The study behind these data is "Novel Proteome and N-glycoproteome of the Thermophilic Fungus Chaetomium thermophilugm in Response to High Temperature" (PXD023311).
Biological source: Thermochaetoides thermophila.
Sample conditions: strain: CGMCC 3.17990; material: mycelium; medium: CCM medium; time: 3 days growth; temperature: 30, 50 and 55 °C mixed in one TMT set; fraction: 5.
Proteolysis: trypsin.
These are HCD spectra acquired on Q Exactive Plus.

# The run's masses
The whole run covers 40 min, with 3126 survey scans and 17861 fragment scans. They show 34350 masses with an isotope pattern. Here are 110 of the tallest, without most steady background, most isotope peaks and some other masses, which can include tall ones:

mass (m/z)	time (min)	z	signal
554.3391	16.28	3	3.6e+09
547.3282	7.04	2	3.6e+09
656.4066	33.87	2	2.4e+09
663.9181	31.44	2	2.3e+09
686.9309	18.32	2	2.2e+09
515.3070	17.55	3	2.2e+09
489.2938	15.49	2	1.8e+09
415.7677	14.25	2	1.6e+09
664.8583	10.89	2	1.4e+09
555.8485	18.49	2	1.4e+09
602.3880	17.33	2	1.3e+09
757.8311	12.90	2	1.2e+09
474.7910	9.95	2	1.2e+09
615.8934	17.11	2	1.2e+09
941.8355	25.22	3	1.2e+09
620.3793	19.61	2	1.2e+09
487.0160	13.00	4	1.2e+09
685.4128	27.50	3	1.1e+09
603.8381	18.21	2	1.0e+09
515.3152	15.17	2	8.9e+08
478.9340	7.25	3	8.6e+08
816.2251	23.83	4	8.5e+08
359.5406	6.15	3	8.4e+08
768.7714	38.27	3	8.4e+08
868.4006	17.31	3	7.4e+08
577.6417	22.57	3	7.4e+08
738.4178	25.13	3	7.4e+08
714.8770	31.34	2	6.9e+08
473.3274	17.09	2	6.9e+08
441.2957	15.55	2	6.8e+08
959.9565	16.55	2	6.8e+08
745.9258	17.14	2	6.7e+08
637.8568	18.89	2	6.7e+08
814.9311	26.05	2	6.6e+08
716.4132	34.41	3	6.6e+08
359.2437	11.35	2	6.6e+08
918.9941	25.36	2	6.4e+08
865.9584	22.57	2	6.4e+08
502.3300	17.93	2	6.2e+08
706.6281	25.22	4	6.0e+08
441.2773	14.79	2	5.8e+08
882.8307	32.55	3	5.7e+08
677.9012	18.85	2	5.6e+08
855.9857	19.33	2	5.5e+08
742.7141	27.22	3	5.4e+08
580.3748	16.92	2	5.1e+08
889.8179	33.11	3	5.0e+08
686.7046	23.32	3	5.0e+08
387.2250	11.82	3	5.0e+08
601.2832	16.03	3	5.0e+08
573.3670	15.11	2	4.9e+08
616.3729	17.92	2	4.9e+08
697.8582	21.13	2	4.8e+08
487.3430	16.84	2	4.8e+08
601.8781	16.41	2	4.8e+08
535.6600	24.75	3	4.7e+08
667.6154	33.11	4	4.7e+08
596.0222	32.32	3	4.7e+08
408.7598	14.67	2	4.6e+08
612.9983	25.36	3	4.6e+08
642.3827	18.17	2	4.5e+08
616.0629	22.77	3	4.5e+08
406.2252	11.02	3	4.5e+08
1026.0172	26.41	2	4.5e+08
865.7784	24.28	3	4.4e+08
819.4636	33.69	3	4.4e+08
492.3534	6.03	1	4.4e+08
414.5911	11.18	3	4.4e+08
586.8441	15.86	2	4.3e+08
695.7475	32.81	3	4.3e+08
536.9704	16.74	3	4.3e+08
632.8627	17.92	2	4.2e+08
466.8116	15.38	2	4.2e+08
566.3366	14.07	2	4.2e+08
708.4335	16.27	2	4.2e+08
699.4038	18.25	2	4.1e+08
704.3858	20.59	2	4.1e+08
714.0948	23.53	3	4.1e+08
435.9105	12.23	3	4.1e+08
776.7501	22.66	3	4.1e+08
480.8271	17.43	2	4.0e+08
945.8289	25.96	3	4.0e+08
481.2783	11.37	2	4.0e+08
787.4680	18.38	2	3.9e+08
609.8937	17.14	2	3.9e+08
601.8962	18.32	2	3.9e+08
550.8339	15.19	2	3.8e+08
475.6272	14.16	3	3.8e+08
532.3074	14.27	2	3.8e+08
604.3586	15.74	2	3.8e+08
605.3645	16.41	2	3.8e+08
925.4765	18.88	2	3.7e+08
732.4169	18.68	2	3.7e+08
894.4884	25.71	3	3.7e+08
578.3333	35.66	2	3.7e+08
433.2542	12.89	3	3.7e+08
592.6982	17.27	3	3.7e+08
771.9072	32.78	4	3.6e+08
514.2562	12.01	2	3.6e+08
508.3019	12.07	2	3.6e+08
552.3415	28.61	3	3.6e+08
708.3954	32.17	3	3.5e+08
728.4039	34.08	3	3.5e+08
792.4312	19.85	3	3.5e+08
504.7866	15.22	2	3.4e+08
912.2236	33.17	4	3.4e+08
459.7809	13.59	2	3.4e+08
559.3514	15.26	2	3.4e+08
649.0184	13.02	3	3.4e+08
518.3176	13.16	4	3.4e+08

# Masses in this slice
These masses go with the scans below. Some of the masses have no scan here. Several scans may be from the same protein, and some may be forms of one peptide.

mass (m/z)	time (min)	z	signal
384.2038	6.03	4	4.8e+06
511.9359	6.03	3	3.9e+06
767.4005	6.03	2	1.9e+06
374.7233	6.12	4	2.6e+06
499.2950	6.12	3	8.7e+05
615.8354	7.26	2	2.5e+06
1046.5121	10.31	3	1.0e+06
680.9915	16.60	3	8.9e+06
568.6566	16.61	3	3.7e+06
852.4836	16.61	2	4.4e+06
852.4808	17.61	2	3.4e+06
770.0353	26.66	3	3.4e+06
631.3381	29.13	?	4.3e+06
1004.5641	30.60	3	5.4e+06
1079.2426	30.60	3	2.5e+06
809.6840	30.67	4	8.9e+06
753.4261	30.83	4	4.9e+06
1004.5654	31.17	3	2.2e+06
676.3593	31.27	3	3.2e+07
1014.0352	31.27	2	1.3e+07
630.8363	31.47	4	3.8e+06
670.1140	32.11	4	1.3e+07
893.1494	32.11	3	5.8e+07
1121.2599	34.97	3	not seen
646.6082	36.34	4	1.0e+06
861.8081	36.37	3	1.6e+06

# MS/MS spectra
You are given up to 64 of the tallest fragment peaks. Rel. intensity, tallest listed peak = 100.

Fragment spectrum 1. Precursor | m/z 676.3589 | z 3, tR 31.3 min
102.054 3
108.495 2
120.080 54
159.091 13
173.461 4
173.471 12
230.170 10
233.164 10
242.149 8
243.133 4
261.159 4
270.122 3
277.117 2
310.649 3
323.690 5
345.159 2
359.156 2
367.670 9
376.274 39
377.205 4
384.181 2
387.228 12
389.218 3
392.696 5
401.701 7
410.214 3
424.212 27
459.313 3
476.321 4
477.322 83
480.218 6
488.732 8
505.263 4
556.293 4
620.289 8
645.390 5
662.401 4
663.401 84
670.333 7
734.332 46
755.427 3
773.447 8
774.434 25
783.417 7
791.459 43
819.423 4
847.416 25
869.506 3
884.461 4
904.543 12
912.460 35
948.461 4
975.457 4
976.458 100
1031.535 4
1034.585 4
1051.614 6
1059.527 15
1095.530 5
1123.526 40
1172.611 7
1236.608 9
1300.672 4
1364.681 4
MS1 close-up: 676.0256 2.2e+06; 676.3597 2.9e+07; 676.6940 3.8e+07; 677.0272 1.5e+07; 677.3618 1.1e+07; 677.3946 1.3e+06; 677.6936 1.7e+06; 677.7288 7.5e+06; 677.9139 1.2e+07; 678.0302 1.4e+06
Candidate sequences: {"[TMT6plex]-M[Oxidation]QDNLEFLQWTK[TMT6plex]": 0.99}
Source protein: Putative microtubule binding protein (CTHT_0022150, G0S410, Chaetomium thermophilum)
Assignments: {"102.054": "immonium E", "120.080": "immonium F", "159.091": "immonium W", "230.170": "tag ion", "233.164": "FL-CO internal", "242.149": "LQ internal", "243.133": "LE internal", "261.159": "FL internal", "277.117": "EF internal", "323.690": "y3-NH3++", "376.274": "y1+", "377.205": "b1+", "387.228": "y4-H2O++", "389.218": "FLQ internal", "459.313": "y2-H2O+", "477.322": "y2+", "505.263": "b2+", "556.293": "b3-CH4SO+", "620.289": "b3+", "645.390": "y3-H2O+", "663.401": "y3+", "670.333": "b4-CH4SO+", "734.332": "b4+", "773.447": "y4-H2O+", "774.434": "y4-NH3+", "783.417": "b5-CH4SO+", "791.459": "y4+", "819.423": "a5+", "847.416": "b5+", "904.543": "y5+", "912.460": "b6-CH4SO+", "948.461": "a6+", "976.458": "b6+", "1034.585": "y6-NH3+", "1051.614": "y6+", "1059.527": "b7-CH4SO+", "1095.530": "a7+", "1123.526": "b7+", "1172.611": "b8-CH4SO+", "1236.608": "b8+", "1300.672": "b9-CH4SO+"}

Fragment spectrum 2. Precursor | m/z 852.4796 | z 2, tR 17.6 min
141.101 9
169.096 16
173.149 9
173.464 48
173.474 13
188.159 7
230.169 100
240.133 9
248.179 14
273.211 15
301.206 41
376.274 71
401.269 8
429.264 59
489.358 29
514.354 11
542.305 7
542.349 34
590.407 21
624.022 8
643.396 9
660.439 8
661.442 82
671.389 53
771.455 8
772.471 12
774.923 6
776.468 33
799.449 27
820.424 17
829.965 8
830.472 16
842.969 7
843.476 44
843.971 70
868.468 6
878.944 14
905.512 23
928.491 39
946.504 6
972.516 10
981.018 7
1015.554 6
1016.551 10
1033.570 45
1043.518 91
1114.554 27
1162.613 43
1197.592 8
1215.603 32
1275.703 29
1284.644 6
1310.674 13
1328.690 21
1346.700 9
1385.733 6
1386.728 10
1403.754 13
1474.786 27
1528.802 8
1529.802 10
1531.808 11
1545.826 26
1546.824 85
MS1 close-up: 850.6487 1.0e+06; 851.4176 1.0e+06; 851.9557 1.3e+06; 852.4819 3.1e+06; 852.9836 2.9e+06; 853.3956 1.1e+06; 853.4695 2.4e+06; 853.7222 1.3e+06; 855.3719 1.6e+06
Candidate sequences: {"[TMT6plex]-AQLEQEN[Deamidated]ATLK[TMT6plex]": 0.99}
Source protein: Putative microtubule binding protein (CTHT_0022150, G0S410, Chaetomium thermophilum)
Assignments: {"230.169": "tag ion", "273.211": "a1+", "301.206": "b1+", "376.274": "y1+", "401.269": "a2+", "429.264": "b2+", "489.358": "y2+", "514.354": "a3+", "542.349": "b3+", "590.407": "y3+", "643.396": "a4+", "661.442": "y4+", "671.389": "b4+", "771.455": "a5+", "776.468": "y5+", "799.449": "b5+", "843.476": "precursor-H2O++", "843.971": "precursor-NH3++", "905.512": "y6+", "928.491": "b6+", "1015.554": "y7-H2O+", "1016.551": "y7-NH3+", "1033.570": "y7+", "1043.518": "b7+", "1114.554": "b8+", "1162.613": "y8+", "1197.592": "b9-H2O+", "1215.603": "b9+", "1275.703": "y9+", "1310.674": "b10-H2O+", "1328.690": "b10+", "1385.733": "y10-H2O+", "1386.728": "y10-NH3+", "1403.754": "y10+"}

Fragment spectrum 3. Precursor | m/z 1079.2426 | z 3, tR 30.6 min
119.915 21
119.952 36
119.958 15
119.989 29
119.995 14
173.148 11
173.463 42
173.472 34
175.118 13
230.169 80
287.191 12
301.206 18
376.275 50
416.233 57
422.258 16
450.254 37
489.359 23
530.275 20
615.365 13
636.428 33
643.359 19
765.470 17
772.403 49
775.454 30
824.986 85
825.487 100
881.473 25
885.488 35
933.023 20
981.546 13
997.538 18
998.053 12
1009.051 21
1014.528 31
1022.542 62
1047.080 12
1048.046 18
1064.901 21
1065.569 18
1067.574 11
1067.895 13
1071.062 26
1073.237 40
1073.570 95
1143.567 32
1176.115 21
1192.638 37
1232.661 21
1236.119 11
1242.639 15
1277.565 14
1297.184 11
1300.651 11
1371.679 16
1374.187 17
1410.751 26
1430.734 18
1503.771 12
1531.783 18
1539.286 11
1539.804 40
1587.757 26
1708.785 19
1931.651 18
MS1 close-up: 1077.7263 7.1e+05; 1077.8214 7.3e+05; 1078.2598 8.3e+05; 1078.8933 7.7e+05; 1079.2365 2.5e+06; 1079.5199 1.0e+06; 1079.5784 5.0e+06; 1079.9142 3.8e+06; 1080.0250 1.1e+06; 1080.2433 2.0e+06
Candidate sequences: {"[TMT6plex]-AN[Deamidated]NLEIEEVETDVK[TMT6plex]NPSEEFLK[TMT6plex]": 0.95}
Source protein: Elongation factor 1-gamma-like protein (CTHT_0067860, G0SGX0, Chaetomium thermophilum)
Assignments: {"230.169": "tag ion", "301.206": "b1+", "376.275": "y1+", "416.233": "b2+", "489.359": "y2+", "530.275": "b3+", "615.365": "a4+", "636.428": "y3+", "643.359": "b4+", "765.470": "y4+", "772.403": "b5+", "775.454": "y9++", "824.986": "y10++", "825.487": "y10++ 13C", "885.488": "b6+", "933.023": "y12++", "981.546": "y6+", "997.538": "y13++", "1014.528": "b7+", "1022.542": "b14++", "1047.080": "y14++", "1071.062": "b15-NH3++", "1073.237": "precursor-H2O+++", "1073.570": "precursor-NH3+++", "1143.567": "b8+", "1176.115": "y16++", "1192.638": "y8+", "1232.661": "y17++", "1236.119": "b18++", "1242.639": "b9+", "1297.184": "y18++", "1300.651": "b19++", "1371.679": "b10+", "1374.187": "b20++", "1410.751": "y20++", "1430.734": "b21++", "1587.757": "b12+"}

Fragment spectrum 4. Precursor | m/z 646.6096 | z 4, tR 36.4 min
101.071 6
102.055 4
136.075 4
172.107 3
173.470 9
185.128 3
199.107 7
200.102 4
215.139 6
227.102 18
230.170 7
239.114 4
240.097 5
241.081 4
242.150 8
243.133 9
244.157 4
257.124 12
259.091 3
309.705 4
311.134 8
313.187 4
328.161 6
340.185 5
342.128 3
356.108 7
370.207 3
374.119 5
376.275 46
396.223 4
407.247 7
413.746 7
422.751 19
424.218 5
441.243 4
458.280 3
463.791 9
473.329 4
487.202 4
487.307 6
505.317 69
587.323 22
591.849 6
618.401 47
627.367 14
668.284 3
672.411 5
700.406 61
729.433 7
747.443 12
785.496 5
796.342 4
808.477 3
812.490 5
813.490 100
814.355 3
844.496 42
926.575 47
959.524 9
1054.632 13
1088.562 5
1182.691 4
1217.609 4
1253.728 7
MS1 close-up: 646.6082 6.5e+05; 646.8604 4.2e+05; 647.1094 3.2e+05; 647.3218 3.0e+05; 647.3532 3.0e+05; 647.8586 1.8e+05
Candidate sequences: {"[TMT6plex]-DIELLIQQAIEEDPELEK[TMT6plex]": 0.99}
Source protein: Putative microtubule binding protein (CTHT_0022150, G0S410, Chaetomium thermophilum)
Assignments: {"101.071": "immonium Q", "102.055": "immonium E", "172.107": "QA-CO internal", "185.128": "AI internal", "199.107": "PE-CO internal", "200.102": "QA internal", "215.139": "IE-CO internal", "227.102": "PE internal", "230.170": "tag ion", "241.081": "EE-H2O internal", "242.150": "IQ internal", "243.133": "IE internal", "244.157": "y2-H2O++", "257.124": "QQ internal", "259.091": "EE internal", "309.705": "y3++", "313.187": "QAI internal", "328.161": "QQA internal", "340.185": "PEL internal", "342.128": "EDP internal", "356.108": "EED-H2O internal", "370.207": "IQQ internal", "374.119": "EED internal", "376.275": "y1+", "413.746": "y5-H2O++", "422.751": "y5++", "441.243": "IQQA internal", "458.280": "b2+", "487.202": "IEED internal", "487.307": "y2-H2O+", "505.317": "y2+", "587.323": "b3+", "618.401": "y3+", "672.411": "a4+", "700.406": "b4+", "729.433": "y4-H2O+", "747.443": "y4+", "785.496": "a5+", "813.490": "b5+", "844.496": "y5+", "926.575": "b6+", "959.524": "y6+", "1054.632": "b7+", "1088.562": "y7+", "1182.691": "b8+", "1217.609": "y8+", "1253.728": "b9+"}

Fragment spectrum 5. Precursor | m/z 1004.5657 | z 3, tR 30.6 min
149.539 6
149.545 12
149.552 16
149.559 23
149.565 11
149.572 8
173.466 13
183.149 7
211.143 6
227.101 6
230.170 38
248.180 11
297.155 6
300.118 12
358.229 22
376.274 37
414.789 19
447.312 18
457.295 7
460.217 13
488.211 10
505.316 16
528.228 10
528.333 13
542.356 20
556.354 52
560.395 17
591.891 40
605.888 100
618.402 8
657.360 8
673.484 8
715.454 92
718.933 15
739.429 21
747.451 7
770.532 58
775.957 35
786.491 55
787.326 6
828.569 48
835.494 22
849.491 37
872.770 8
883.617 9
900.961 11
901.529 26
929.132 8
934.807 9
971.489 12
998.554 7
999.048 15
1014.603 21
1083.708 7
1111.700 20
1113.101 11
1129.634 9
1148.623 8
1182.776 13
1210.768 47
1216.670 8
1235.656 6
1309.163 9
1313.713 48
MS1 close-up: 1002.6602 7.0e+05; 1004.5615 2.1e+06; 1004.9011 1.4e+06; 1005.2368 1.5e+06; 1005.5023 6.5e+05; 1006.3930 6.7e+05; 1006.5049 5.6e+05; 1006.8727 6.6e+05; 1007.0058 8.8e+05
Candidate sequences: {"[TMT6plex]-QLK[TMT6plex]PWVPEGGFPSDLDAPLEK[TMT6plex] at M+1": 0.99}
Source protein: LsmAD domain-containing protein (CTHT_0015730, G0S224, Chaetomium thermophilum)
Assignments: {"183.149": "PL-CO internal", "211.143": "PL internal", "227.101": "PE internal", "230.170": "tag ion", "300.118": "PSD internal", "358.229": "b1+", "376.274": "y1+", "414.789": "b3++", "488.211": "PEGGF internal", "505.316": "y2+", "528.228": "PSDLD internal", "556.354": "b5++", "605.888": "b6++", "618.402": "y3+", "657.360": "y10++", "715.454": "y4+", "718.933": "b8++", "747.451": "b9++", "775.957": "b10++", "786.491": "y5+", "828.569": "b3+", "849.491": "b11++", "900.961": "y15++", "998.554": "precursor-NH3+++", "999.048": "b14++", "1014.603": "y7+", "1083.708": "a5+", "1111.700": "b5+", "1113.101": "b16++", "1129.634": "y8+", "1148.623": "b17++", "1182.776": "a6+", "1210.768": "b6+", "1216.670": "y9+", "1313.713": "y10+"}

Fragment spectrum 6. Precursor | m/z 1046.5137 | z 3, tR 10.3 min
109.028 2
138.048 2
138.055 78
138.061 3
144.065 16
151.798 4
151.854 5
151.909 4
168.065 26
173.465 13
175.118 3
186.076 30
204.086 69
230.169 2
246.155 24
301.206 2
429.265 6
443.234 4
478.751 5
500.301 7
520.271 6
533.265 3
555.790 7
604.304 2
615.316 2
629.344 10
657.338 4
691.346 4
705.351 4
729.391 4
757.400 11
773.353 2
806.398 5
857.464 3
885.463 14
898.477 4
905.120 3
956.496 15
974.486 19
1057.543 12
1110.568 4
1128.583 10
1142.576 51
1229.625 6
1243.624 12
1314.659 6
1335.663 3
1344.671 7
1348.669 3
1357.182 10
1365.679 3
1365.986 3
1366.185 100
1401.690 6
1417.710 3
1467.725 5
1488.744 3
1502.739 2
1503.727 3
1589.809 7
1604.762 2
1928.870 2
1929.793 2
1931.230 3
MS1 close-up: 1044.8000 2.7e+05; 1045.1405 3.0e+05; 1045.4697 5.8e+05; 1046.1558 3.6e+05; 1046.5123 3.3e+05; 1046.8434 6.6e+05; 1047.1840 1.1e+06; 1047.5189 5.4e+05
Candidate sequences: {"[TMT6plex]-AQAEQQATATTSATPAPATTATADAR with O-linked sugar of composition HexNAc2 (+406.159 Da) (unlocalised)": 0.90}
Source protein: LsmAD domain-containing protein (CTHT_0015730, G0S224, Chaetomium thermophilum)
Assignments: {"138.055": "HexNAc fragment oxonium", "144.065": "HexNAc fragment oxonium", "168.065": "HexNAc-2H2O oxonium", "175.118": "y1+", "186.076": "HexNAc-H2O oxonium", "204.086": "HexNAc oxonium", "230.169": "tag ion", "246.155": "y2+", "301.206": "b1+", "429.265": "b2+", "500.301": "b3+", "533.265": "y5+", "604.304": "y6+", "629.344": "b4+", "705.351": "y7+", "757.400": "b5+", "806.398": "y8+", "857.464": "a6+", "885.463": "b6+", "956.496": "b7+", "974.486": "y10+", "1057.543": "b8+", "1110.568": "b9-H2O+", "1128.583": "b9+", "1142.576": "y12+", "1229.625": "b10+", "1243.624": "y13+", "1314.659": "y14+", "1366.185": "Y0++", "1401.690": "y15+", "1417.710": "b12+", "1467.725": "Y1++", "1488.744": "b13+", "1502.739": "y16+"}

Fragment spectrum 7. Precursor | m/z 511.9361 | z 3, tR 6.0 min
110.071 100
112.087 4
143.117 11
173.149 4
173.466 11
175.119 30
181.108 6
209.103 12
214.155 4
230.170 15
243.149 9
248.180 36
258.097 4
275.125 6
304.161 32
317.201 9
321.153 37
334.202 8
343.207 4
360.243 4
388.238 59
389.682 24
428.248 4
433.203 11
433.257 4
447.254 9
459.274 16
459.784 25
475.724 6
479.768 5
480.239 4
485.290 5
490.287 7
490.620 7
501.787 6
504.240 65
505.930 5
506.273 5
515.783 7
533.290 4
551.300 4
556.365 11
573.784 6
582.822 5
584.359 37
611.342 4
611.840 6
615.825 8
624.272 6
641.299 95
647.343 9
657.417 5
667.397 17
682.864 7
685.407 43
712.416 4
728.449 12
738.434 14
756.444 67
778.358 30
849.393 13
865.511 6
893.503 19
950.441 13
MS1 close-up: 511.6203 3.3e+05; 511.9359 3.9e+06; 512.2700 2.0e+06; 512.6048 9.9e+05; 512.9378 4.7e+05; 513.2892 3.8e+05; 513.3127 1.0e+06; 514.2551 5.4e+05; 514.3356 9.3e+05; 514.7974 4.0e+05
Candidate sequences: {"[TMT6plex]-SAPVTAHHAEER": 0.99}
Source protein: LsmAD domain-containing protein (CTHT_0015730, G0S224, Chaetomium thermophilum)
Assignments: {"110.071": "immonium H", "112.087": "immonium R-NH3", "175.119": "y1+", "181.108": "AH-CO internal", "209.103": "AH internal", "230.170": "tag ion", "275.125": "HH internal", "304.161": "y2+", "317.201": "b1+", "321.153": "y5++", "360.243": "a2+", "388.238": "b2+", "389.682": "y6++", "433.203": "y3+", "447.254": "b7++", "475.724": "y8++", "485.290": "b3+", "504.240": "y4+", "505.930": "precursor-H2O+++", "506.273": "PVTAH internal", "515.783": "b8++", "551.300": "b9++", "556.365": "a4+", "573.784": "y10++", "584.359": "b4+", "615.825": "b10++", "624.272": "y5-NH3+", "641.299": "y5+", "667.397": "b5-H2O+", "685.407": "b5+", "728.449": "a6+", "738.434": "b6-H2O+", "756.444": "b6+", "778.358": "y6+", "849.393": "y7+", "865.511": "a7+", "893.503": "b7+", "950.441": "y8+"}

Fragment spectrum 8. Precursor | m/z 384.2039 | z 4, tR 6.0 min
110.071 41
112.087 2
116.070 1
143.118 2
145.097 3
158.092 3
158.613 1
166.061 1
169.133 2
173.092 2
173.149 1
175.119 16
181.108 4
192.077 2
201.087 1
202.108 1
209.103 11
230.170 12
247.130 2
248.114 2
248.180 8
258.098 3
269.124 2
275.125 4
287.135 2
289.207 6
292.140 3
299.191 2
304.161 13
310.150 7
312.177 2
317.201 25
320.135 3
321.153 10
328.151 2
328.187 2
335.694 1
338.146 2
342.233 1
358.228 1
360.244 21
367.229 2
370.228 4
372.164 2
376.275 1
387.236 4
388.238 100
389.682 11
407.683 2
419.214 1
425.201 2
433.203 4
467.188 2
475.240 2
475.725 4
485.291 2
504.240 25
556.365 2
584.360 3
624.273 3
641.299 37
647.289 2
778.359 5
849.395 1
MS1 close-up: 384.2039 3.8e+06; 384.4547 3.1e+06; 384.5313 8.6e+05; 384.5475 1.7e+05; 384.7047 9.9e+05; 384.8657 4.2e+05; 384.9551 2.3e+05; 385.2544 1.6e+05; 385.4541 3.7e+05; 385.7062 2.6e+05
The same neutral mass as scan 7, in a different charge state and at about the same time. Recurring here: scan 7's y3+, y4+, y5+, y5++, y6+, y6++, y7+ and y8++.
Candidate sequences: {"[TMT6plex]-SAPVTAHHAEER": 0.99}
Source protein: LsmAD domain-containing protein (CTHT_0015730, G0S224, Chaetomium thermophilum)
Assignments: {"110.071": "immonium H", "112.087": "immonium R-NH3", "145.097": "TA-CO internal", "158.092": "y1-NH3+", "173.092": "TA internal", "175.119": "y1+", "181.108": "AH-CO internal", "201.087": "AE internal", "209.103": "AH internal", "230.170": "tag ion", "247.130": "HH-CO internal", "275.125": "HH internal", "287.135": "y2-NH3+", "289.207": "a1+", "292.140": "TAH-H2O internal", "304.161": "y2+", "310.150": "TAH internal", "317.201": "b1+", "320.135": "HAE-H2O internal", "321.153": "y5++", "338.146": "HAE internal", "360.244": "a2+", "370.228": "b2-H2O+", "388.238": "b2+", "389.682": "y6++", "425.201": "y7++", "433.203": "y3+", "467.188": "HAEE internal", "475.725": "y8++", "485.291": "b3+", "504.240": "y4+", "556.365": "a4+", "584.360": "b4+", "624.273": "y5-NH3+", "641.299": "y5+", "778.359": "y6+", "849.395": "y7+"}

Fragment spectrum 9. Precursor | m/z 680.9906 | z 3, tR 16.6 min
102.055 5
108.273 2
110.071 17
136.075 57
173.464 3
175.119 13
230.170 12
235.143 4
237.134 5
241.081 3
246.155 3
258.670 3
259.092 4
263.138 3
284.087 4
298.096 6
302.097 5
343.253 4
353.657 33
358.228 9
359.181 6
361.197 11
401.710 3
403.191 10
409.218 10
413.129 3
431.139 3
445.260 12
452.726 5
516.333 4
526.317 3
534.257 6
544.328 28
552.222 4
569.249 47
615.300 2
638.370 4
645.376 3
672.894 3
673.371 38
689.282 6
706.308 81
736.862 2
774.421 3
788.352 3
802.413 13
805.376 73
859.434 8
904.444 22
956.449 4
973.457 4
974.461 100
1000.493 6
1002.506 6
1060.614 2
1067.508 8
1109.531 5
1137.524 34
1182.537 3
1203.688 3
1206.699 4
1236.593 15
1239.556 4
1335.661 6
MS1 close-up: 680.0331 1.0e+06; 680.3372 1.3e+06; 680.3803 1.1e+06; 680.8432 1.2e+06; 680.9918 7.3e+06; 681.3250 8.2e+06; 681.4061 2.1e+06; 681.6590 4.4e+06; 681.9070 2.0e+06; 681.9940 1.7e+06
Candidate sequences: {"[TMT6plex]-QSVEEGDYVVHC[Carbamidomethyl]YAR": 0.99}
Source protein: Synaptobrevin homolog YKT6 (CTHT_0026260, G0S6C4, Chaetomium thermophilum)
Assignments: {"102.055": "immonium E", "110.071": "immonium H", "136.075": "immonium Y", "175.119": "y1+", "230.170": "tag ion", "235.143": "YV-CO internal", "237.134": "VH internal", "241.081": "EE-H2O internal", "246.155": "y2+", "259.092": "EE internal", "263.138": "YV internal", "284.087": "EGD-H2O internal", "298.096": "HC[Carbamidomethyl] internal", "302.097": "EGD internal", "353.657": "y5++", "358.228": "b1+", "403.191": "y6++", "409.218": "y3+", "431.139": "EEGD internal", "445.260": "b2+", "452.726": "y7++", "516.333": "a3+", "526.317": "b3-H2O+", "534.257": "y8++", "544.328": "b3+", "552.222": "y4-NH3+", "569.249": "y4+", "645.376": "a4+", "673.371": "b4+", "689.282": "y5-NH3+", "706.308": "y5+", "736.862": "b11++", "774.421": "a5+", "788.352": "y6-NH3+", "802.413": "b5+", "805.376": "y6+", "859.434": "b6+", "904.444": "y7+", "956.449": "b7-H2O+", "974.461": "b7+", "1067.508": "y8+", "1109.531": "a8+", "1137.524": "b8+", "1182.537": "y9+", "1236.593": "b9+", "1239.556": "y10+", "1335.661": "b10+"}

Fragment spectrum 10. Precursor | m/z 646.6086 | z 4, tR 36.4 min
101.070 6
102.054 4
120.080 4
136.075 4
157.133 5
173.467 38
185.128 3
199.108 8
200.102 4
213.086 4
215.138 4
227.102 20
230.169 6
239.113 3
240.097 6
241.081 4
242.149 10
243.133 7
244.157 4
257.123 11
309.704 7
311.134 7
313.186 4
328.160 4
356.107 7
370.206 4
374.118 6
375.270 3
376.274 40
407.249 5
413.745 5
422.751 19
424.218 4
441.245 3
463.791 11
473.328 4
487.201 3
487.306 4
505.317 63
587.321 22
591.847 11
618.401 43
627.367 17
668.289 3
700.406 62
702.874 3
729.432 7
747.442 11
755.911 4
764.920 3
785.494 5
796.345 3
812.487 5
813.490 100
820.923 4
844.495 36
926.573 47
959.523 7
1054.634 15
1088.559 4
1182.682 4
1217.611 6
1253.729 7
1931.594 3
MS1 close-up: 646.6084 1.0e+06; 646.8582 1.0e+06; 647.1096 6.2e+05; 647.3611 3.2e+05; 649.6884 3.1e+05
The same precursor as scan 4 and at about the same time. Recurring here: that scan's y3+, y3++, y4+, y5+, y5++, y6+, y7+ and y8+.
Candidate sequences: {"[TMT6plex]-DIELLIQQAIEEDPELEK[TMT6plex]": 0.99}
Source protein: Putative microtubule binding protein (CTHT_0022150, G0S410, Chaetomium thermophilum)
Assignments: {"101.070": "immonium Q", "102.054": "immonium E", "157.133": "AI-CO internal", "185.128": "AI internal", "199.108": "PE-CO internal", "200.102": "QA internal", "213.086": "DP internal", "215.138": "IE-CO internal", "227.102": "PE internal", "230.169": "tag ion", "242.149": "IQ internal", "243.133": "IE internal", "244.157": "y2-H2O++", "257.123": "QQ internal", "309.704": "y3++", "313.186": "QAI internal", "328.160": "QQA internal", "356.107": "EED-H2O internal", "370.206": "IQQ internal", "374.118": "EED internal", "376.274": "y1+", "413.745": "y5-H2O++", "422.751": "y5++", "441.245": "IQQA internal", "487.201": "IEED internal", "487.306": "y2-H2O+", "505.317": "y2+", "587.321": "b3+", "618.401": "y3+", "700.406": "b4+", "729.432": "y4-H2O+", "747.442": "y4+", "785.494": "a5+", "813.490": "b5+", "844.495": "y5+", "926.573": "b6+", "959.523": "y6+", "1054.634": "b7+", "1088.559": "y7+", "1182.682": "b8+", "1217.611": "y8+", "1253.729": "b9+"}

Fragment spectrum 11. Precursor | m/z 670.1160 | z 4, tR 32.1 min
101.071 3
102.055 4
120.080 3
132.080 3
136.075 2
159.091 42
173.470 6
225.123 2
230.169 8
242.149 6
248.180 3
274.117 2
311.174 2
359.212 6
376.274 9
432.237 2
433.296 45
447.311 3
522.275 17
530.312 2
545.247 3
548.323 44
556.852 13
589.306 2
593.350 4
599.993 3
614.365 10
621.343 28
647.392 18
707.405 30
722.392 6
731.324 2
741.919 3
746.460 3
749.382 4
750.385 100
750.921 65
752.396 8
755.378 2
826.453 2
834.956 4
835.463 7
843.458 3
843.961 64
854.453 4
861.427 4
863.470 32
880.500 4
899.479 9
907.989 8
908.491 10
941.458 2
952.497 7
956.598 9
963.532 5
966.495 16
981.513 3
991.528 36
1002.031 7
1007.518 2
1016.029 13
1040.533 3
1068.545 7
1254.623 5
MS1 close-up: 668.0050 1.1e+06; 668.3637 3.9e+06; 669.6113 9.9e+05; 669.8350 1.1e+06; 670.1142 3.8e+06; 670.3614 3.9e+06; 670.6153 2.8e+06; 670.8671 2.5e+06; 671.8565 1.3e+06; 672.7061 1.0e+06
Candidate sequences: {"[TMT6plex]-EYVELQWSWDRPLVVDGK[TMT6plex]": 0.99}
Source protein: Elongation factor 1-gamma-like protein (CTHT_0067860, G0SGX0, Chaetomium thermophilum)
Assignments: {"101.071": "immonium Q", "102.055": "immonium E", "136.075": "immonium Y", "159.091": "immonium W", "230.169": "tag ion", "242.149": "LQ internal", "274.117": "WS internal", "359.212": "b1+", "376.274": "y1+", "433.296": "y2+", "522.275": "b2+", "530.312": "y3-H2O+", "545.247": "SWDR internal", "548.323": "y3+", "556.852": "y8++", "593.350": "a3+", "614.365": "y9++", "621.343": "b3+", "647.392": "y4+", "707.405": "y10++", "722.392": "a4+", "741.919": "y11-H2O++", "746.460": "y5+", "750.385": "b4+", "750.921": "y11++", "834.956": "y12-H2O++", "835.463": "y12-H2O++ 13C", "843.961": "y12++", "861.427": "b11++", "863.470": "b5+", "899.479": "y13-NH3++", "907.989": "y13++", "908.491": "y13++ 13C", "956.598": "y7+", "963.532": "a6+", "966.495": "b13++", "991.528": "b6+", "1007.518": "b14-NH3++", "1016.029": "b14++"}

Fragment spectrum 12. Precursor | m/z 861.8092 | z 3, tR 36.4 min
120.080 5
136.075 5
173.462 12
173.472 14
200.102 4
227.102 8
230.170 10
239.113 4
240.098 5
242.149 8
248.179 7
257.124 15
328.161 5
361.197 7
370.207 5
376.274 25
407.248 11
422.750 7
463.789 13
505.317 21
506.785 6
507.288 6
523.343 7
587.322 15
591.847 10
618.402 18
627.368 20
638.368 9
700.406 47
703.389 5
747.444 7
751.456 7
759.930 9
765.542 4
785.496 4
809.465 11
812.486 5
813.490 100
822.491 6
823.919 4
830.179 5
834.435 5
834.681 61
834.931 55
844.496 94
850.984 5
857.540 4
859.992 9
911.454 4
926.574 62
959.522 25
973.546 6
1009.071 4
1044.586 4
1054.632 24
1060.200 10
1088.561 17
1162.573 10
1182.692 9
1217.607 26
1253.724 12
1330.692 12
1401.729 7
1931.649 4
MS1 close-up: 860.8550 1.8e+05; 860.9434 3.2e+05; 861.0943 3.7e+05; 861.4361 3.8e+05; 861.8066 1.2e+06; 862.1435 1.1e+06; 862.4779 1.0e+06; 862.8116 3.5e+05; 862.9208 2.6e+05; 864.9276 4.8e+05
The same neutral mass as scan 10, in a different charge state and at about the same time. Shared peaks include scan 10's y2+, y3+, y4+, y5+, y5++, y6+, y7+ and y8+.
Candidate sequences: {"[TMT6plex]-DIELLIQQAIEEDPELEK[TMT6plex]": 0.99}
Source protein: Putative microtubule binding protein (CTHT_0022150, G0S410, Chaetomium thermophilum)
Assignments: {"200.102": "QA internal", "227.102": "PE internal", "230.170": "tag ion", "242.149": "IQ internal", "257.124": "QQ internal", "328.161": "QQA internal", "370.207": "IQQ internal", "376.274": "y1+", "422.750": "y5++", "505.317": "y2+", "587.322": "b3+", "618.402": "y3+", "700.406": "b4+", "747.444": "y4+", "785.496": "a5+", "813.490": "b5+", "844.496": "y5+", "926.574": "b6+", "959.522": "y6+", "1054.632": "b7+", "1088.561": "y7+", "1182.692": "b8+", "1217.607": "y8+", "1253.724": "b9+", "1330.692": "y9+", "1401.729": "y10+"}

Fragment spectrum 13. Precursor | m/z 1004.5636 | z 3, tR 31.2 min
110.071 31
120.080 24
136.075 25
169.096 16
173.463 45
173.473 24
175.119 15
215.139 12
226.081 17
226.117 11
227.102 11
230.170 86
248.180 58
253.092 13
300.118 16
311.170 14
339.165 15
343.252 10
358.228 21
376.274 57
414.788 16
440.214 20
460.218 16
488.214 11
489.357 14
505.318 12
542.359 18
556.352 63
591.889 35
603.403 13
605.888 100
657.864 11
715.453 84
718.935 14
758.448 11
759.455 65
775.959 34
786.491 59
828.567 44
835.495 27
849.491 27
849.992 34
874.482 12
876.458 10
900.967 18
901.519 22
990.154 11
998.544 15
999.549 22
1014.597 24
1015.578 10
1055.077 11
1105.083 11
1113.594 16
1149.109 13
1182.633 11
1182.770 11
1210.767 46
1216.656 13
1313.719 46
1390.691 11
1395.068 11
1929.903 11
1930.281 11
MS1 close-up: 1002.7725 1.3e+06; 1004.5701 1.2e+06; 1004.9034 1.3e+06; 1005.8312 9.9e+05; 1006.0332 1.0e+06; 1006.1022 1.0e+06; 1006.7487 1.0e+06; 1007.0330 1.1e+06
Candidate sequences: {"[TMT6plex]-QLK[TMT6plex]PWVPEGGFPSDLDAPLEK[TMT6plex] at M+1": 0.99}
Source protein: LsmAD domain-containing protein (CTHT_0015730, G0S224, Chaetomium thermophilum)
Assignments: {"120.080": "immonium F", "169.096": "AP internal", "227.102": "PE internal", "230.170": "tag ion", "300.118": "PSD internal", "358.228": "b1+", "376.274": "y1+", "414.788": "b3++", "488.214": "PEGGF internal", "505.318": "y2+", "556.352": "b5++", "605.888": "b6++", "715.453": "y4+", "718.935": "b8++", "775.959": "b10++", "786.491": "y5+", "828.567": "b3+", "849.491": "b11++", "849.992": "b11++ 13C", "900.967": "y15++", "901.519": "y6+", "998.544": "precursor-NH3+++", "1014.597": "y7+", "1182.770": "a6+", "1210.767": "b6+", "1216.656": "y9+", "1313.719": "y10+"}

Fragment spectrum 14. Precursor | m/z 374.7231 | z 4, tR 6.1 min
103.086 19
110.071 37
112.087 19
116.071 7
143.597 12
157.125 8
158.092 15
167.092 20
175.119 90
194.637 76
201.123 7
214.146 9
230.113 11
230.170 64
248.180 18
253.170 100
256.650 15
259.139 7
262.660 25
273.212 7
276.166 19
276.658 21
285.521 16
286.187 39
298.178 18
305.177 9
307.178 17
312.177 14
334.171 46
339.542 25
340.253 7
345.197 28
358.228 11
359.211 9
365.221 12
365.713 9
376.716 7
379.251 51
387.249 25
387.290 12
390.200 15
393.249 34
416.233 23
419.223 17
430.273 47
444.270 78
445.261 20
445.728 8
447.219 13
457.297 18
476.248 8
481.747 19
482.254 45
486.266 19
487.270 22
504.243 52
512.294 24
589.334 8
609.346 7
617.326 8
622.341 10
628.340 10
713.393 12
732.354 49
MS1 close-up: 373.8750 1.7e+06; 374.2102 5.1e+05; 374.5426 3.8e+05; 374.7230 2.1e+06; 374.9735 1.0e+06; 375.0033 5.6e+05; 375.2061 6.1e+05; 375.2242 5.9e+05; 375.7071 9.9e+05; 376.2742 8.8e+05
Candidate sequences: {"[TMT6plex]-E[Carbamidomethyl]K[TMT6plex]NPHVTR": 0.90}
Source protein: Elongation factor 1-gamma-like protein (CTHT_0067860, G0SGX0, Chaetomium thermophilum)
Assignments: {"110.071": "immonium H", "112.087": "immonium R-NH3", "158.092": "y1-NH3+", "175.119": "y1+", "230.170": "tag ion", "256.650": "y4++", "259.139": "y2-NH3+", "276.166": "y2+", "305.177": "y5++", "387.249": "b2++", "416.233": "b1+", "444.270": "b3++", "512.294": "y4+", "609.346": "y5+"}

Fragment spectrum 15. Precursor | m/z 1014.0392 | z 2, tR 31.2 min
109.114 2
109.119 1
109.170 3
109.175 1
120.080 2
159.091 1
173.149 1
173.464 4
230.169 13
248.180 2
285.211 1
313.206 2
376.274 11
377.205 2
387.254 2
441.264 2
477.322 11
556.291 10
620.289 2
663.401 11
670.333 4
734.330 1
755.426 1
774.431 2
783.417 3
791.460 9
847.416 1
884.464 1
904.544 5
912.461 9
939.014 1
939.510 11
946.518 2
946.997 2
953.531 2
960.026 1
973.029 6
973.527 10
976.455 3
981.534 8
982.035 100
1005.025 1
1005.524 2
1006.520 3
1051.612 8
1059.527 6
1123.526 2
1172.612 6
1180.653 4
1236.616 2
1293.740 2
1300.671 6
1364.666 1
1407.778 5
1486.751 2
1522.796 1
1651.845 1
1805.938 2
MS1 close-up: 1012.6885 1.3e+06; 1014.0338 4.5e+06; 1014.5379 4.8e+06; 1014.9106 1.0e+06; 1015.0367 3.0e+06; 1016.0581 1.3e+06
The same neutral mass as scan 1, in a different charge state and at about the same time. Shared peaks include that scan's b7+, b8+, y1+, y2+, y3+, y4+, y5+ and y6+.
Candidate sequences: {"[TMT6plex]-M[Oxidation]QDNLEFLQWTK[TMT6plex]": 0.99}
Source protein: Putative microtubule binding protein (CTHT_0022150, G0S410, Chaetomium thermophilum)
Assignments: {"120.080": "immonium F", "159.091": "immonium W", "230.169": "tag ion", "376.274": "y1+", "377.205": "b1+", "441.264": "b2-CH4SO+", "477.322": "y2+", "556.291": "b3-CH4SO+", "620.289": "b3+", "663.401": "y3+", "670.333": "b4-CH4SO+", "734.330": "b4+", "774.431": "y4-NH3+", "783.417": "b5-CH4SO+", "791.460": "y4+", "847.416": "b5+", "904.544": "y5+", "912.461": "b6-CH4SO+", "976.455": "b6+", "982.035": "precursor-CH4SO++", "1005.025": "precursor-H2O++", "1005.524": "precursor-NH3++", "1051.612": "y6+", "1059.527": "b7-CH4SO+", "1123.526": "b7+", "1172.612": "b8-CH4SO+", "1180.653": "y7+", "1236.616": "b8+", "1293.740": "y8+", "1300.671": "b9-CH4SO+", "1364.666": "b9+", "1407.778": "y9+", "1486.751": "b10-CH4SO+", "1522.796": "y10+"}

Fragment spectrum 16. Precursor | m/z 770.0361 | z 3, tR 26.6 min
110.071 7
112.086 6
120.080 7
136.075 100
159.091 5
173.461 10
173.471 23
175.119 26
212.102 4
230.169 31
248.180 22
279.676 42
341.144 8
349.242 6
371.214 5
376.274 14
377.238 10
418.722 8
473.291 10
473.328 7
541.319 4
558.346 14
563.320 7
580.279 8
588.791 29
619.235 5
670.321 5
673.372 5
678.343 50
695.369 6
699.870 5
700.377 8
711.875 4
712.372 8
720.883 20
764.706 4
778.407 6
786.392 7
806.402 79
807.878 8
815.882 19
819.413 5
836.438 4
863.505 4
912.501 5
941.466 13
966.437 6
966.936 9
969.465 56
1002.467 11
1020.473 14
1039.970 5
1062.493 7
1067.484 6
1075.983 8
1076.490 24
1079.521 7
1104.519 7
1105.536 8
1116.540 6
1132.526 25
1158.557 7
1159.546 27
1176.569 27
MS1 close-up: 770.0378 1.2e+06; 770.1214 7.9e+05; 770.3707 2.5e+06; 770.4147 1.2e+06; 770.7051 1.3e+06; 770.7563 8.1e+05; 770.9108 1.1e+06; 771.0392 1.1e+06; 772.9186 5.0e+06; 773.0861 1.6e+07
Candidate sequences: {"[TMT6plex]-FWDQYYPGGEYDAVGRR": 0.99}
Source protein: Putative microtubule binding protein (CTHT_0022150, G0S410, Chaetomium thermophilum)
Assignments: {"112.086": "immonium R-NH3", "120.080": "immonium F", "136.075": "immonium Y", "159.091": "immonium W", "175.119": "y1+", "212.102": "PGG internal", "230.169": "tag ion", "279.676": "y5++", "341.144": "PGGE internal", "349.242": "a1+", "371.214": "y3-NH3+", "377.238": "b1+", "418.722": "y7++", "541.319": "y5-NH3+", "558.346": "y5+", "563.320": "b2+", "580.279": "y11-NH3++", "588.791": "y11++", "619.235": "PGGEYD internal", "670.321": "y12++", "673.372": "y6+", "678.343": "b3+", "778.407": "a4+", "806.402": "b4+", "815.882": "y14++", "819.413": "y7-NH3+", "836.438": "y7+", "941.466": "a5+", "966.437": "y16++", "966.936": "y16++ 13C", "969.465": "b5+", "1062.493": "y10-NH3+", "1079.521": "y10+", "1132.526": "b6+", "1158.557": "y11-H2O+", "1159.546": "y11-NH3+", "1176.569": "y11+"}

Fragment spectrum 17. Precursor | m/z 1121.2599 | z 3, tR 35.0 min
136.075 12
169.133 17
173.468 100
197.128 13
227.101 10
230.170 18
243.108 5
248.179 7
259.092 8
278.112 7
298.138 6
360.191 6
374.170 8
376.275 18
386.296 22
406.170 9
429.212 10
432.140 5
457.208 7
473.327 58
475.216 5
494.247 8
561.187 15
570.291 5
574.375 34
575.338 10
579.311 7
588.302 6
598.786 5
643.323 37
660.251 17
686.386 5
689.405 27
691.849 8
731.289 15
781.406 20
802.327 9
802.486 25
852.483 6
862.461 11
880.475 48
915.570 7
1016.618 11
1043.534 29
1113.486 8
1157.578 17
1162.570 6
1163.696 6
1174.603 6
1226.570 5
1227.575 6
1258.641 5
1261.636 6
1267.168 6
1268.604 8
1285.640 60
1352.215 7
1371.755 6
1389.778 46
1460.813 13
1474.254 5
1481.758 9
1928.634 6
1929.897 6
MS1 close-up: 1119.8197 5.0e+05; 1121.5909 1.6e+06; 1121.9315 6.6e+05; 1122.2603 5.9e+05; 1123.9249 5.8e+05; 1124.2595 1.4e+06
Candidate sequences: {"[TMT6plex]-WYTTVYNQPVYSAVAPEFTLLDTPK[TMT6plex]": 0.99}
Source protein: Elongation factor 1-gamma-like protein (CTHT_0067860, G0SGX0, Chaetomium thermophilum)
Assignments: {"136.075": "immonium Y", "169.133": "PV-CO internal", "197.128": "PV internal", "227.101": "PE internal", "230.170": "tag ion", "243.108": "NQ internal", "278.112": "YN internal", "298.138": "APE internal", "360.191": "PVY internal", "374.170": "PEF internal", "376.275": "y1+", "406.170": "YNQ internal", "473.327": "y2+", "475.216": "PEFT internal", "574.375": "y3+", "579.311": "b2+", "588.302": "PEFTL internal", "686.386": "y10-H2O++", "689.405": "y4+", "781.406": "b4+", "802.486": "y5+", "852.483": "a5+", "862.461": "b5-H2O+", "880.475": "b5+", "915.570": "y6+", "1016.618": "y7+", "1043.534": "b6+", "1157.578": "b7+", "1268.604": "b8-NH3+", "1285.640": "b8+", "1389.778": "y10+", "1460.813": "y11+", "1481.758": "b10+"}

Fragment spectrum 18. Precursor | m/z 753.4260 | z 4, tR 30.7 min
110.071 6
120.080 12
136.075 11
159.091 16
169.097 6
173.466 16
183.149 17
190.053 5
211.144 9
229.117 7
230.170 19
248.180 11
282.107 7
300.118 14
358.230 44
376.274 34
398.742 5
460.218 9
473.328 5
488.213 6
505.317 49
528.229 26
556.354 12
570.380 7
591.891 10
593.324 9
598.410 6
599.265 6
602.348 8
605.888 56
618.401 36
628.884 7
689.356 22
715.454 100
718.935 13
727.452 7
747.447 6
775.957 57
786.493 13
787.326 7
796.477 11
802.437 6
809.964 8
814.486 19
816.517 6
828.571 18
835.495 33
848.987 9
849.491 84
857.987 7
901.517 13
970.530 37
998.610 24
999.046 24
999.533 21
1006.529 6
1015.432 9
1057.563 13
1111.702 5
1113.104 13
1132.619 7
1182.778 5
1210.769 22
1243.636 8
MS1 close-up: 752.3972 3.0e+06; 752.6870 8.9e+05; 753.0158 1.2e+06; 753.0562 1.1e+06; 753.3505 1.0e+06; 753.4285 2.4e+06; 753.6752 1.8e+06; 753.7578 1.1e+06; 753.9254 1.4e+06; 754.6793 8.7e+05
Candidate sequences: {"[TMT6plex]-QLK[TMT6plex]PWVPEGGFPSDLDAPLEK[TMT6plex]": 0.99}
Source protein: LsmAD domain-containing protein (CTHT_0015730, G0S224, Chaetomium thermophilum)
Assignments: {"120.080": "immonium F", "159.091": "immonium W", "169.097": "AP internal", "183.149": "PL-CO internal", "211.144": "PL internal", "229.117": "DL internal", "230.170": "tag ion", "282.107": "PSD-H2O internal", "300.118": "PSD internal", "358.230": "b1+", "376.274": "y1+", "488.213": "PEGGF internal", "505.317": "y2+", "528.229": "PSDLD internal", "556.354": "b5++", "599.265": "PSDLDA internal", "605.888": "b6++", "618.401": "y3+", "715.454": "y4+", "718.935": "b8++", "747.447": "b9++", "775.957": "b10++", "786.493": "y5+", "828.571": "b3+", "849.491": "b11++", "901.517": "y6+", "999.046": "b14++", "1111.702": "b5+", "1113.104": "b16++", "1182.778": "a6+", "1210.769": "b6+"}

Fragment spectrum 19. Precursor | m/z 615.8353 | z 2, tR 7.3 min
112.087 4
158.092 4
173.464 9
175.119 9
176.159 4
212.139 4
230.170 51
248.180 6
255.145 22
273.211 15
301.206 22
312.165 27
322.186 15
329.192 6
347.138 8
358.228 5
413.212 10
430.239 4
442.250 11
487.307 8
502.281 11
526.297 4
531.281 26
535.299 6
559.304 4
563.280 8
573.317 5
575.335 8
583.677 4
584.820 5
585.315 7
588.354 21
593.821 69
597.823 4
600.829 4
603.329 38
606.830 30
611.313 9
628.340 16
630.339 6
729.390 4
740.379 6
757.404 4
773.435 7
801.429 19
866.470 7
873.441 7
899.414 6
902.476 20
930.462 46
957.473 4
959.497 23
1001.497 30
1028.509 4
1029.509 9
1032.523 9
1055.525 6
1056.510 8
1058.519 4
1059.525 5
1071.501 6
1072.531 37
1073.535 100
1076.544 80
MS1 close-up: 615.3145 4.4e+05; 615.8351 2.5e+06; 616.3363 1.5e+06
Candidate sequences: {"[TMT6plex]-AGGSTPTTGPR": 0.99}
Source protein: Putative microtubule binding protein (CTHT_0022150, G0S410, Chaetomium thermophilum)
Assignments: {"112.087": "immonium R-NH3", "158.092": "y1-NH3+", "175.119": "y1+", "230.170": "tag ion", "255.145": "y2-NH3+", "273.211": "a1+", "301.206": "b1+", "312.165": "y3-NH3+", "329.192": "y3+", "358.228": "b2+", "413.212": "y4-NH3+", "430.239": "y4+", "502.281": "b4+", "575.335": "a5+", "585.315": "b5-H2O+", "603.329": "b5+", "606.830": "precursor-H2O++", "611.313": "y6-NH3+", "628.340": "y6+", "729.390": "y7+", "773.435": "a7+", "801.429": "b7+", "873.441": "y9+", "902.476": "b8+", "930.462": "y10+", "959.497": "b9+"}

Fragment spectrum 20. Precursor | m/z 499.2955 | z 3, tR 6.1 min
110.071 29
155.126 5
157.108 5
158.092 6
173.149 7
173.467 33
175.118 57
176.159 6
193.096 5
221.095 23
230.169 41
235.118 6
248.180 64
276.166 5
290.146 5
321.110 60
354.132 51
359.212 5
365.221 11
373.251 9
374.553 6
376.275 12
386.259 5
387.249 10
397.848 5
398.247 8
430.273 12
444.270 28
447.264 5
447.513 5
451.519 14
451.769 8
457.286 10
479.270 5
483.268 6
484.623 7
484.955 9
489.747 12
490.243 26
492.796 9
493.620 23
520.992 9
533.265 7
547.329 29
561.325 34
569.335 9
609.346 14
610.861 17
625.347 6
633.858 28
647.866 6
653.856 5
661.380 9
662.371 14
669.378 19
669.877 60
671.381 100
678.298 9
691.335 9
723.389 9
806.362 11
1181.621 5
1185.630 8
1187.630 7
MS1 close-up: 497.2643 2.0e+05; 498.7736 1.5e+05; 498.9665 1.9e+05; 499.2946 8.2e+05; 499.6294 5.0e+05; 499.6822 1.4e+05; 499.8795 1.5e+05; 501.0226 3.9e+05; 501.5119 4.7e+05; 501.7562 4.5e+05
The same neutral mass as scan 14, at another charge and at about the same time. The peaks in common include scan 14's b2++, b3++, y1+, y2+ and y5+.
Candidate sequences: {"[TMT6plex]-E[Carbamidomethyl]K[TMT6plex]NPHVTR": 0.70, "anything else": 0.30}
Source protein: Elongation factor 1-gamma-like protein (CTHT_0067860, G0SGX0, Chaetomium thermophilum), if the peptide is right
Assignments: {"110.071": "immonium H", "157.108": "y1-H2O+", "158.092": "y1-NH3+", "175.118": "y1+", "230.169": "tag ion", "276.166": "y2+", "387.249": "b2++", "444.270": "b3++", "492.796": "b4++", "493.620": "precursor-NH3+++", "561.325": "b5++", "609.346": "y5+", "610.861": "b6++", "661.380": "b7++", "723.389": "y6+"}

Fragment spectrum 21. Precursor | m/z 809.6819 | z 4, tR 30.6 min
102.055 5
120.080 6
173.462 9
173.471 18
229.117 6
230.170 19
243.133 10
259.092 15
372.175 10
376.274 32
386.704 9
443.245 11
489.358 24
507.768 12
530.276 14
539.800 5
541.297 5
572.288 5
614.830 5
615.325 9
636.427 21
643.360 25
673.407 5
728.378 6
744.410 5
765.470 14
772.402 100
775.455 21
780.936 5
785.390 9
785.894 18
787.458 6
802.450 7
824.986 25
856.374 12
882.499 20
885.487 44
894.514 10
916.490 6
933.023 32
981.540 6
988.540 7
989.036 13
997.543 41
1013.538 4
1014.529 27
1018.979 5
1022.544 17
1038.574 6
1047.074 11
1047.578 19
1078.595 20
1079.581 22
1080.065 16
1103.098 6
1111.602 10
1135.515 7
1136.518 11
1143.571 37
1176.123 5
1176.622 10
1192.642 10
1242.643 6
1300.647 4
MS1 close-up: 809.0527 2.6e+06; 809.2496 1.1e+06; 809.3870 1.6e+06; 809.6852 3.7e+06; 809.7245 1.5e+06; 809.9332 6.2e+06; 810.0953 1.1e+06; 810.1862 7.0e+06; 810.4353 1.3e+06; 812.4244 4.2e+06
The same neutral mass as scan 3, in a different charge state and at about the same time. A modification may sit on another residue here, which would move the fragments between the two sites. The peaks in common include that scan's y6+, y8+, y9++, y10++, y12++, y13++, y14++ and y16++.
Candidate sequences: {"[TMT6plex]-ANN[Deamidated]LEIEEVETDVK[TMT6plex]NPSEEFLK[TMT6plex]": 0.50, "[TMT6plex]-AN[Deamidated]NLEIEEVETDVK[TMT6plex]NPSEEFLK[TMT6plex]": 0.45}
Source protein: Elongation factor 1-gamma-like protein (CTHT_0067860, G0SGX0, Chaetomium thermophilum)
Assignments for the first candidate: {"102.055": "immonium E", "120.080": "immonium F", "229.117": "N[Deamidated]L internal", "230.170": "tag ion", "243.133": "LE internal", "259.092": "EE internal", "372.175": "EIE internal", "376.274": "y1+", "489.358": "y2+", "530.276": "b3+", "539.800": "y7++", "636.427": "y3+", "643.360": "b4+", "673.407": "TDVK[TMT6plex] internal", "744.410": "a5+", "765.470": "y4+", "772.402": "b5+", "775.455": "y9++", "824.986": "y10++", "882.499": "y11++", "885.487": "b6+", "894.514": "y5+", "933.023": "y12++", "981.540": "y6+", "988.540": "y13-H2O++", "989.036": "y13-NH3++", "997.543": "y13++", "1013.538": "b14-H2O++", "1014.529": "b7+", "1022.544": "b14++", "1038.574": "y14-NH3++", "1047.074": "y14++", "1047.578": "y14++ 13C", "1078.595": "y7+", "1111.602": "y15++", "1143.571": "b8+", "1176.123": "y16++", "1176.622": "y16++ 13C", "1192.642": "y8+", "1242.643": "b9+", "1300.647": "b19++"}

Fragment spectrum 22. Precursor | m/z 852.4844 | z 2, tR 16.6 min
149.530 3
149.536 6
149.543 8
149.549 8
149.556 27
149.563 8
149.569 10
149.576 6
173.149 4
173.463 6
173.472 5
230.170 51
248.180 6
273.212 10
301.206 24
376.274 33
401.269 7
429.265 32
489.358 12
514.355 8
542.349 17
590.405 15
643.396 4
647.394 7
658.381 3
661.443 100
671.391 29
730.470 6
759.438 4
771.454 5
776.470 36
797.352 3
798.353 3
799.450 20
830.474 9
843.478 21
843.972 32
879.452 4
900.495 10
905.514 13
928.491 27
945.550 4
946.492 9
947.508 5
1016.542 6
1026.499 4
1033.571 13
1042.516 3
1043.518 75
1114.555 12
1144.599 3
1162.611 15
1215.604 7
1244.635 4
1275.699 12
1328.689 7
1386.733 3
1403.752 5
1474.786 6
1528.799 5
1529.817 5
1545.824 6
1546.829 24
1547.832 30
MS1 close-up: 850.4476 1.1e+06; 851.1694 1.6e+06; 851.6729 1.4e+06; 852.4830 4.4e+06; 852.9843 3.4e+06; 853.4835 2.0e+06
Same precursor as scan 2. Recurring here: scan 2's y3+, y4+, y5+, y6+, y7+, y8+, y9+ and y10+.
Candidate sequences: {"[TMT6plex]-AQLEQEN[Deamidated]ATLK[TMT6plex]": 0.99}
Source protein: Putative microtubule binding protein (CTHT_0022150, G0S410, Chaetomium thermophilum)
Assignments: {"230.170": "tag ion", "273.212": "a1+", "301.206": "b1+", "376.274": "y1+", "401.269": "a2+", "429.265": "b2+", "489.358": "y2+", "514.355": "a3+", "542.349": "b3+", "590.405": "y3+", "643.396": "a4+", "661.443": "y4+", "671.391": "b4+", "759.438": "y5-NH3+", "771.454": "a5+", "776.470": "y5+", "799.450": "b5+", "843.478": "precursor-H2O++", "843.972": "precursor-NH3++", "900.495": "a6+", "905.514": "y6+", "928.491": "b6+", "1016.542": "y7-NH3+", "1026.499": "b7-NH3+", "1033.571": "y7+", "1043.518": "b7+", "1114.555": "b8+", "1144.599": "y8-H2O+", "1162.611": "y8+", "1215.604": "b9+", "1275.699": "y9+", "1328.689": "b10+", "1386.733": "y10-NH3+", "1403.752": "y10+"}

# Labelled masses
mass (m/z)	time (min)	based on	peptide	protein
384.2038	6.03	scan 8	[TMT6plex]-SAPVTAHHAEER	LsmAD domain-containing protein (G0S224)
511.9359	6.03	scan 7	[TMT6plex]-SAPVTAHHAEER	LsmAD domain-containing protein (G0S224)
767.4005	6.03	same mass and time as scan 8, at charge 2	[TMT6plex]-SAPVTAHHAEER	LsmAD domain-containing protein (G0S224)
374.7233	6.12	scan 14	[TMT6plex]-E[Carbamidomethyl]K[TMT6plex]NPHVTR	Elongation factor 1-gamma-like protein (G0SGX0)
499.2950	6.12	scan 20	[TMT6plex]-E[Carbamidomethyl]K[TMT6plex]NPHVTR (uncertain)	Elongation factor 1-gamma-like protein (G0SGX0), if the peptide is right
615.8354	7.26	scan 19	[TMT6plex]-AGGSTPTTGPR	Putative microtubule binding protein (G0S410)
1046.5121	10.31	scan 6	[TMT6plex]-AQAEQQATATTSATPAPATTATADAR with O-linked sugar of composition HexNAc2 (+406.159 Da); the site is not settled	LsmAD domain-containing protein (G0S224)
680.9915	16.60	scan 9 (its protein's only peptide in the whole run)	[TMT6plex]-QSVEEGDYVVHC[Carbamidomethyl]YAR	Synaptobrevin homolog YKT6 (G0S6C4) (rests on one peptide)
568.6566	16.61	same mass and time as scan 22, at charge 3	[TMT6plex]-AQLEQEN[Deamidated]ATLK[TMT6plex]	Putative microtubule binding protein (G0S410)
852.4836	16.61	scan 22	[TMT6plex]-AQLEQEN[Deamidated]ATLK[TMT6plex]	Putative microtubule binding protein (G0S410)
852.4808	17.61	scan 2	[TMT6plex]-AQLEQEN[Deamidated]ATLK[TMT6plex]	Putative microtubule binding protein (G0S410)
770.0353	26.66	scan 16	[TMT6plex]-FWDQYYPGGEYDAVGRR	Putative microtubule binding protein (G0S410)
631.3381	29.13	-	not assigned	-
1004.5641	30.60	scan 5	[TMT6plex]-QLK[TMT6plex]PWVPEGGFPSDLDAPLEK[TMT6plex] at M+1	LsmAD domain-containing protein (G0S224)
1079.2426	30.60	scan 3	[TMT6plex]-AN[Deamidated]NLEIEEVETDVK[TMT6plex]NPSEEFLK[TMT6plex]	Elongation factor 1-gamma-like protein (G0SGX0)
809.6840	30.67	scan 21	[TMT6plex]-ANN[Deamidated]LEIEEVETDVK[TMT6plex]NPSEEFLK[TMT6plex] (site uncertain)	Elongation factor 1-gamma-like protein (G0SGX0)
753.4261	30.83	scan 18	[TMT6plex]-QLK[TMT6plex]PWVPEGGFPSDLDAPLEK[TMT6plex]	LsmAD domain-containing protein (G0S224)
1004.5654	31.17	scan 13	[TMT6plex]-QLK[TMT6plex]PWVPEGGFPSDLDAPLEK[TMT6plex] at M+1	LsmAD domain-containing protein (G0S224)
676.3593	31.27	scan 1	[TMT6plex]-M[Oxidation]QDNLEFLQWTK[TMT6plex]	Putative microtubule binding protein (G0S410)
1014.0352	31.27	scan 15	[TMT6plex]-M[Oxidation]QDNLEFLQWTK[TMT6plex]	Putative microtubule binding protein (G0S410)
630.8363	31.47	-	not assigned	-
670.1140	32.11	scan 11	[TMT6plex]-EYVELQWSWDRPLVVDGK[TMT6plex]	Elongation factor 1-gamma-like protein (G0SGX0)
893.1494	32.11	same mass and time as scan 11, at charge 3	[TMT6plex]-EYVELQWSWDRPLVVDGK[TMT6plex]	Elongation factor 1-gamma-like protein (G0SGX0)
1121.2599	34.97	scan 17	[TMT6plex]-WYTTVYNQPVYSAVAPEFTLLDTPK[TMT6plex]	Elongation factor 1-gamma-like protein (G0SGX0)
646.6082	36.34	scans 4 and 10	[TMT6plex]-DIELLIQQAIEEDPELEK[TMT6plex]	Putative microtubule binding protein (G0S410)
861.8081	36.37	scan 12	[TMT6plex]-DIELLIQQAIEEDPELEK[TMT6plex]	Putative microtubule binding protein (G0S410)

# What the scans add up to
- Scans 1, 2, 4, 10, 12, 15, 16, 19 and 22: 5 peptides of Putative microtubule binding protein (CTHT_0022150, G0S410, Chaetomium thermophilum). These scans cover residues 88-99, 101-117, 142-152, 174-184 and 203-220 of its 255 residues.
- Scans 3, 11, 14, 17 and 21: 4 peptides of Elongation factor 1-gamma-like protein (CTHT_0067860, G0SGX0, Chaetomium thermophilum). These scans cover residues 24-45, 180-212 and 385-402 of its 413 residues. Scan 20 may belong here too.
- Scans 5, 6, 7, 8, 13 and 18: 3 peptides of LsmAD domain-containing protein (CTHT_0015730, G0S224, Chaetomium thermophilum). These scans cover residues 190-210, 266-277 and 594-619 of its 1092 residues.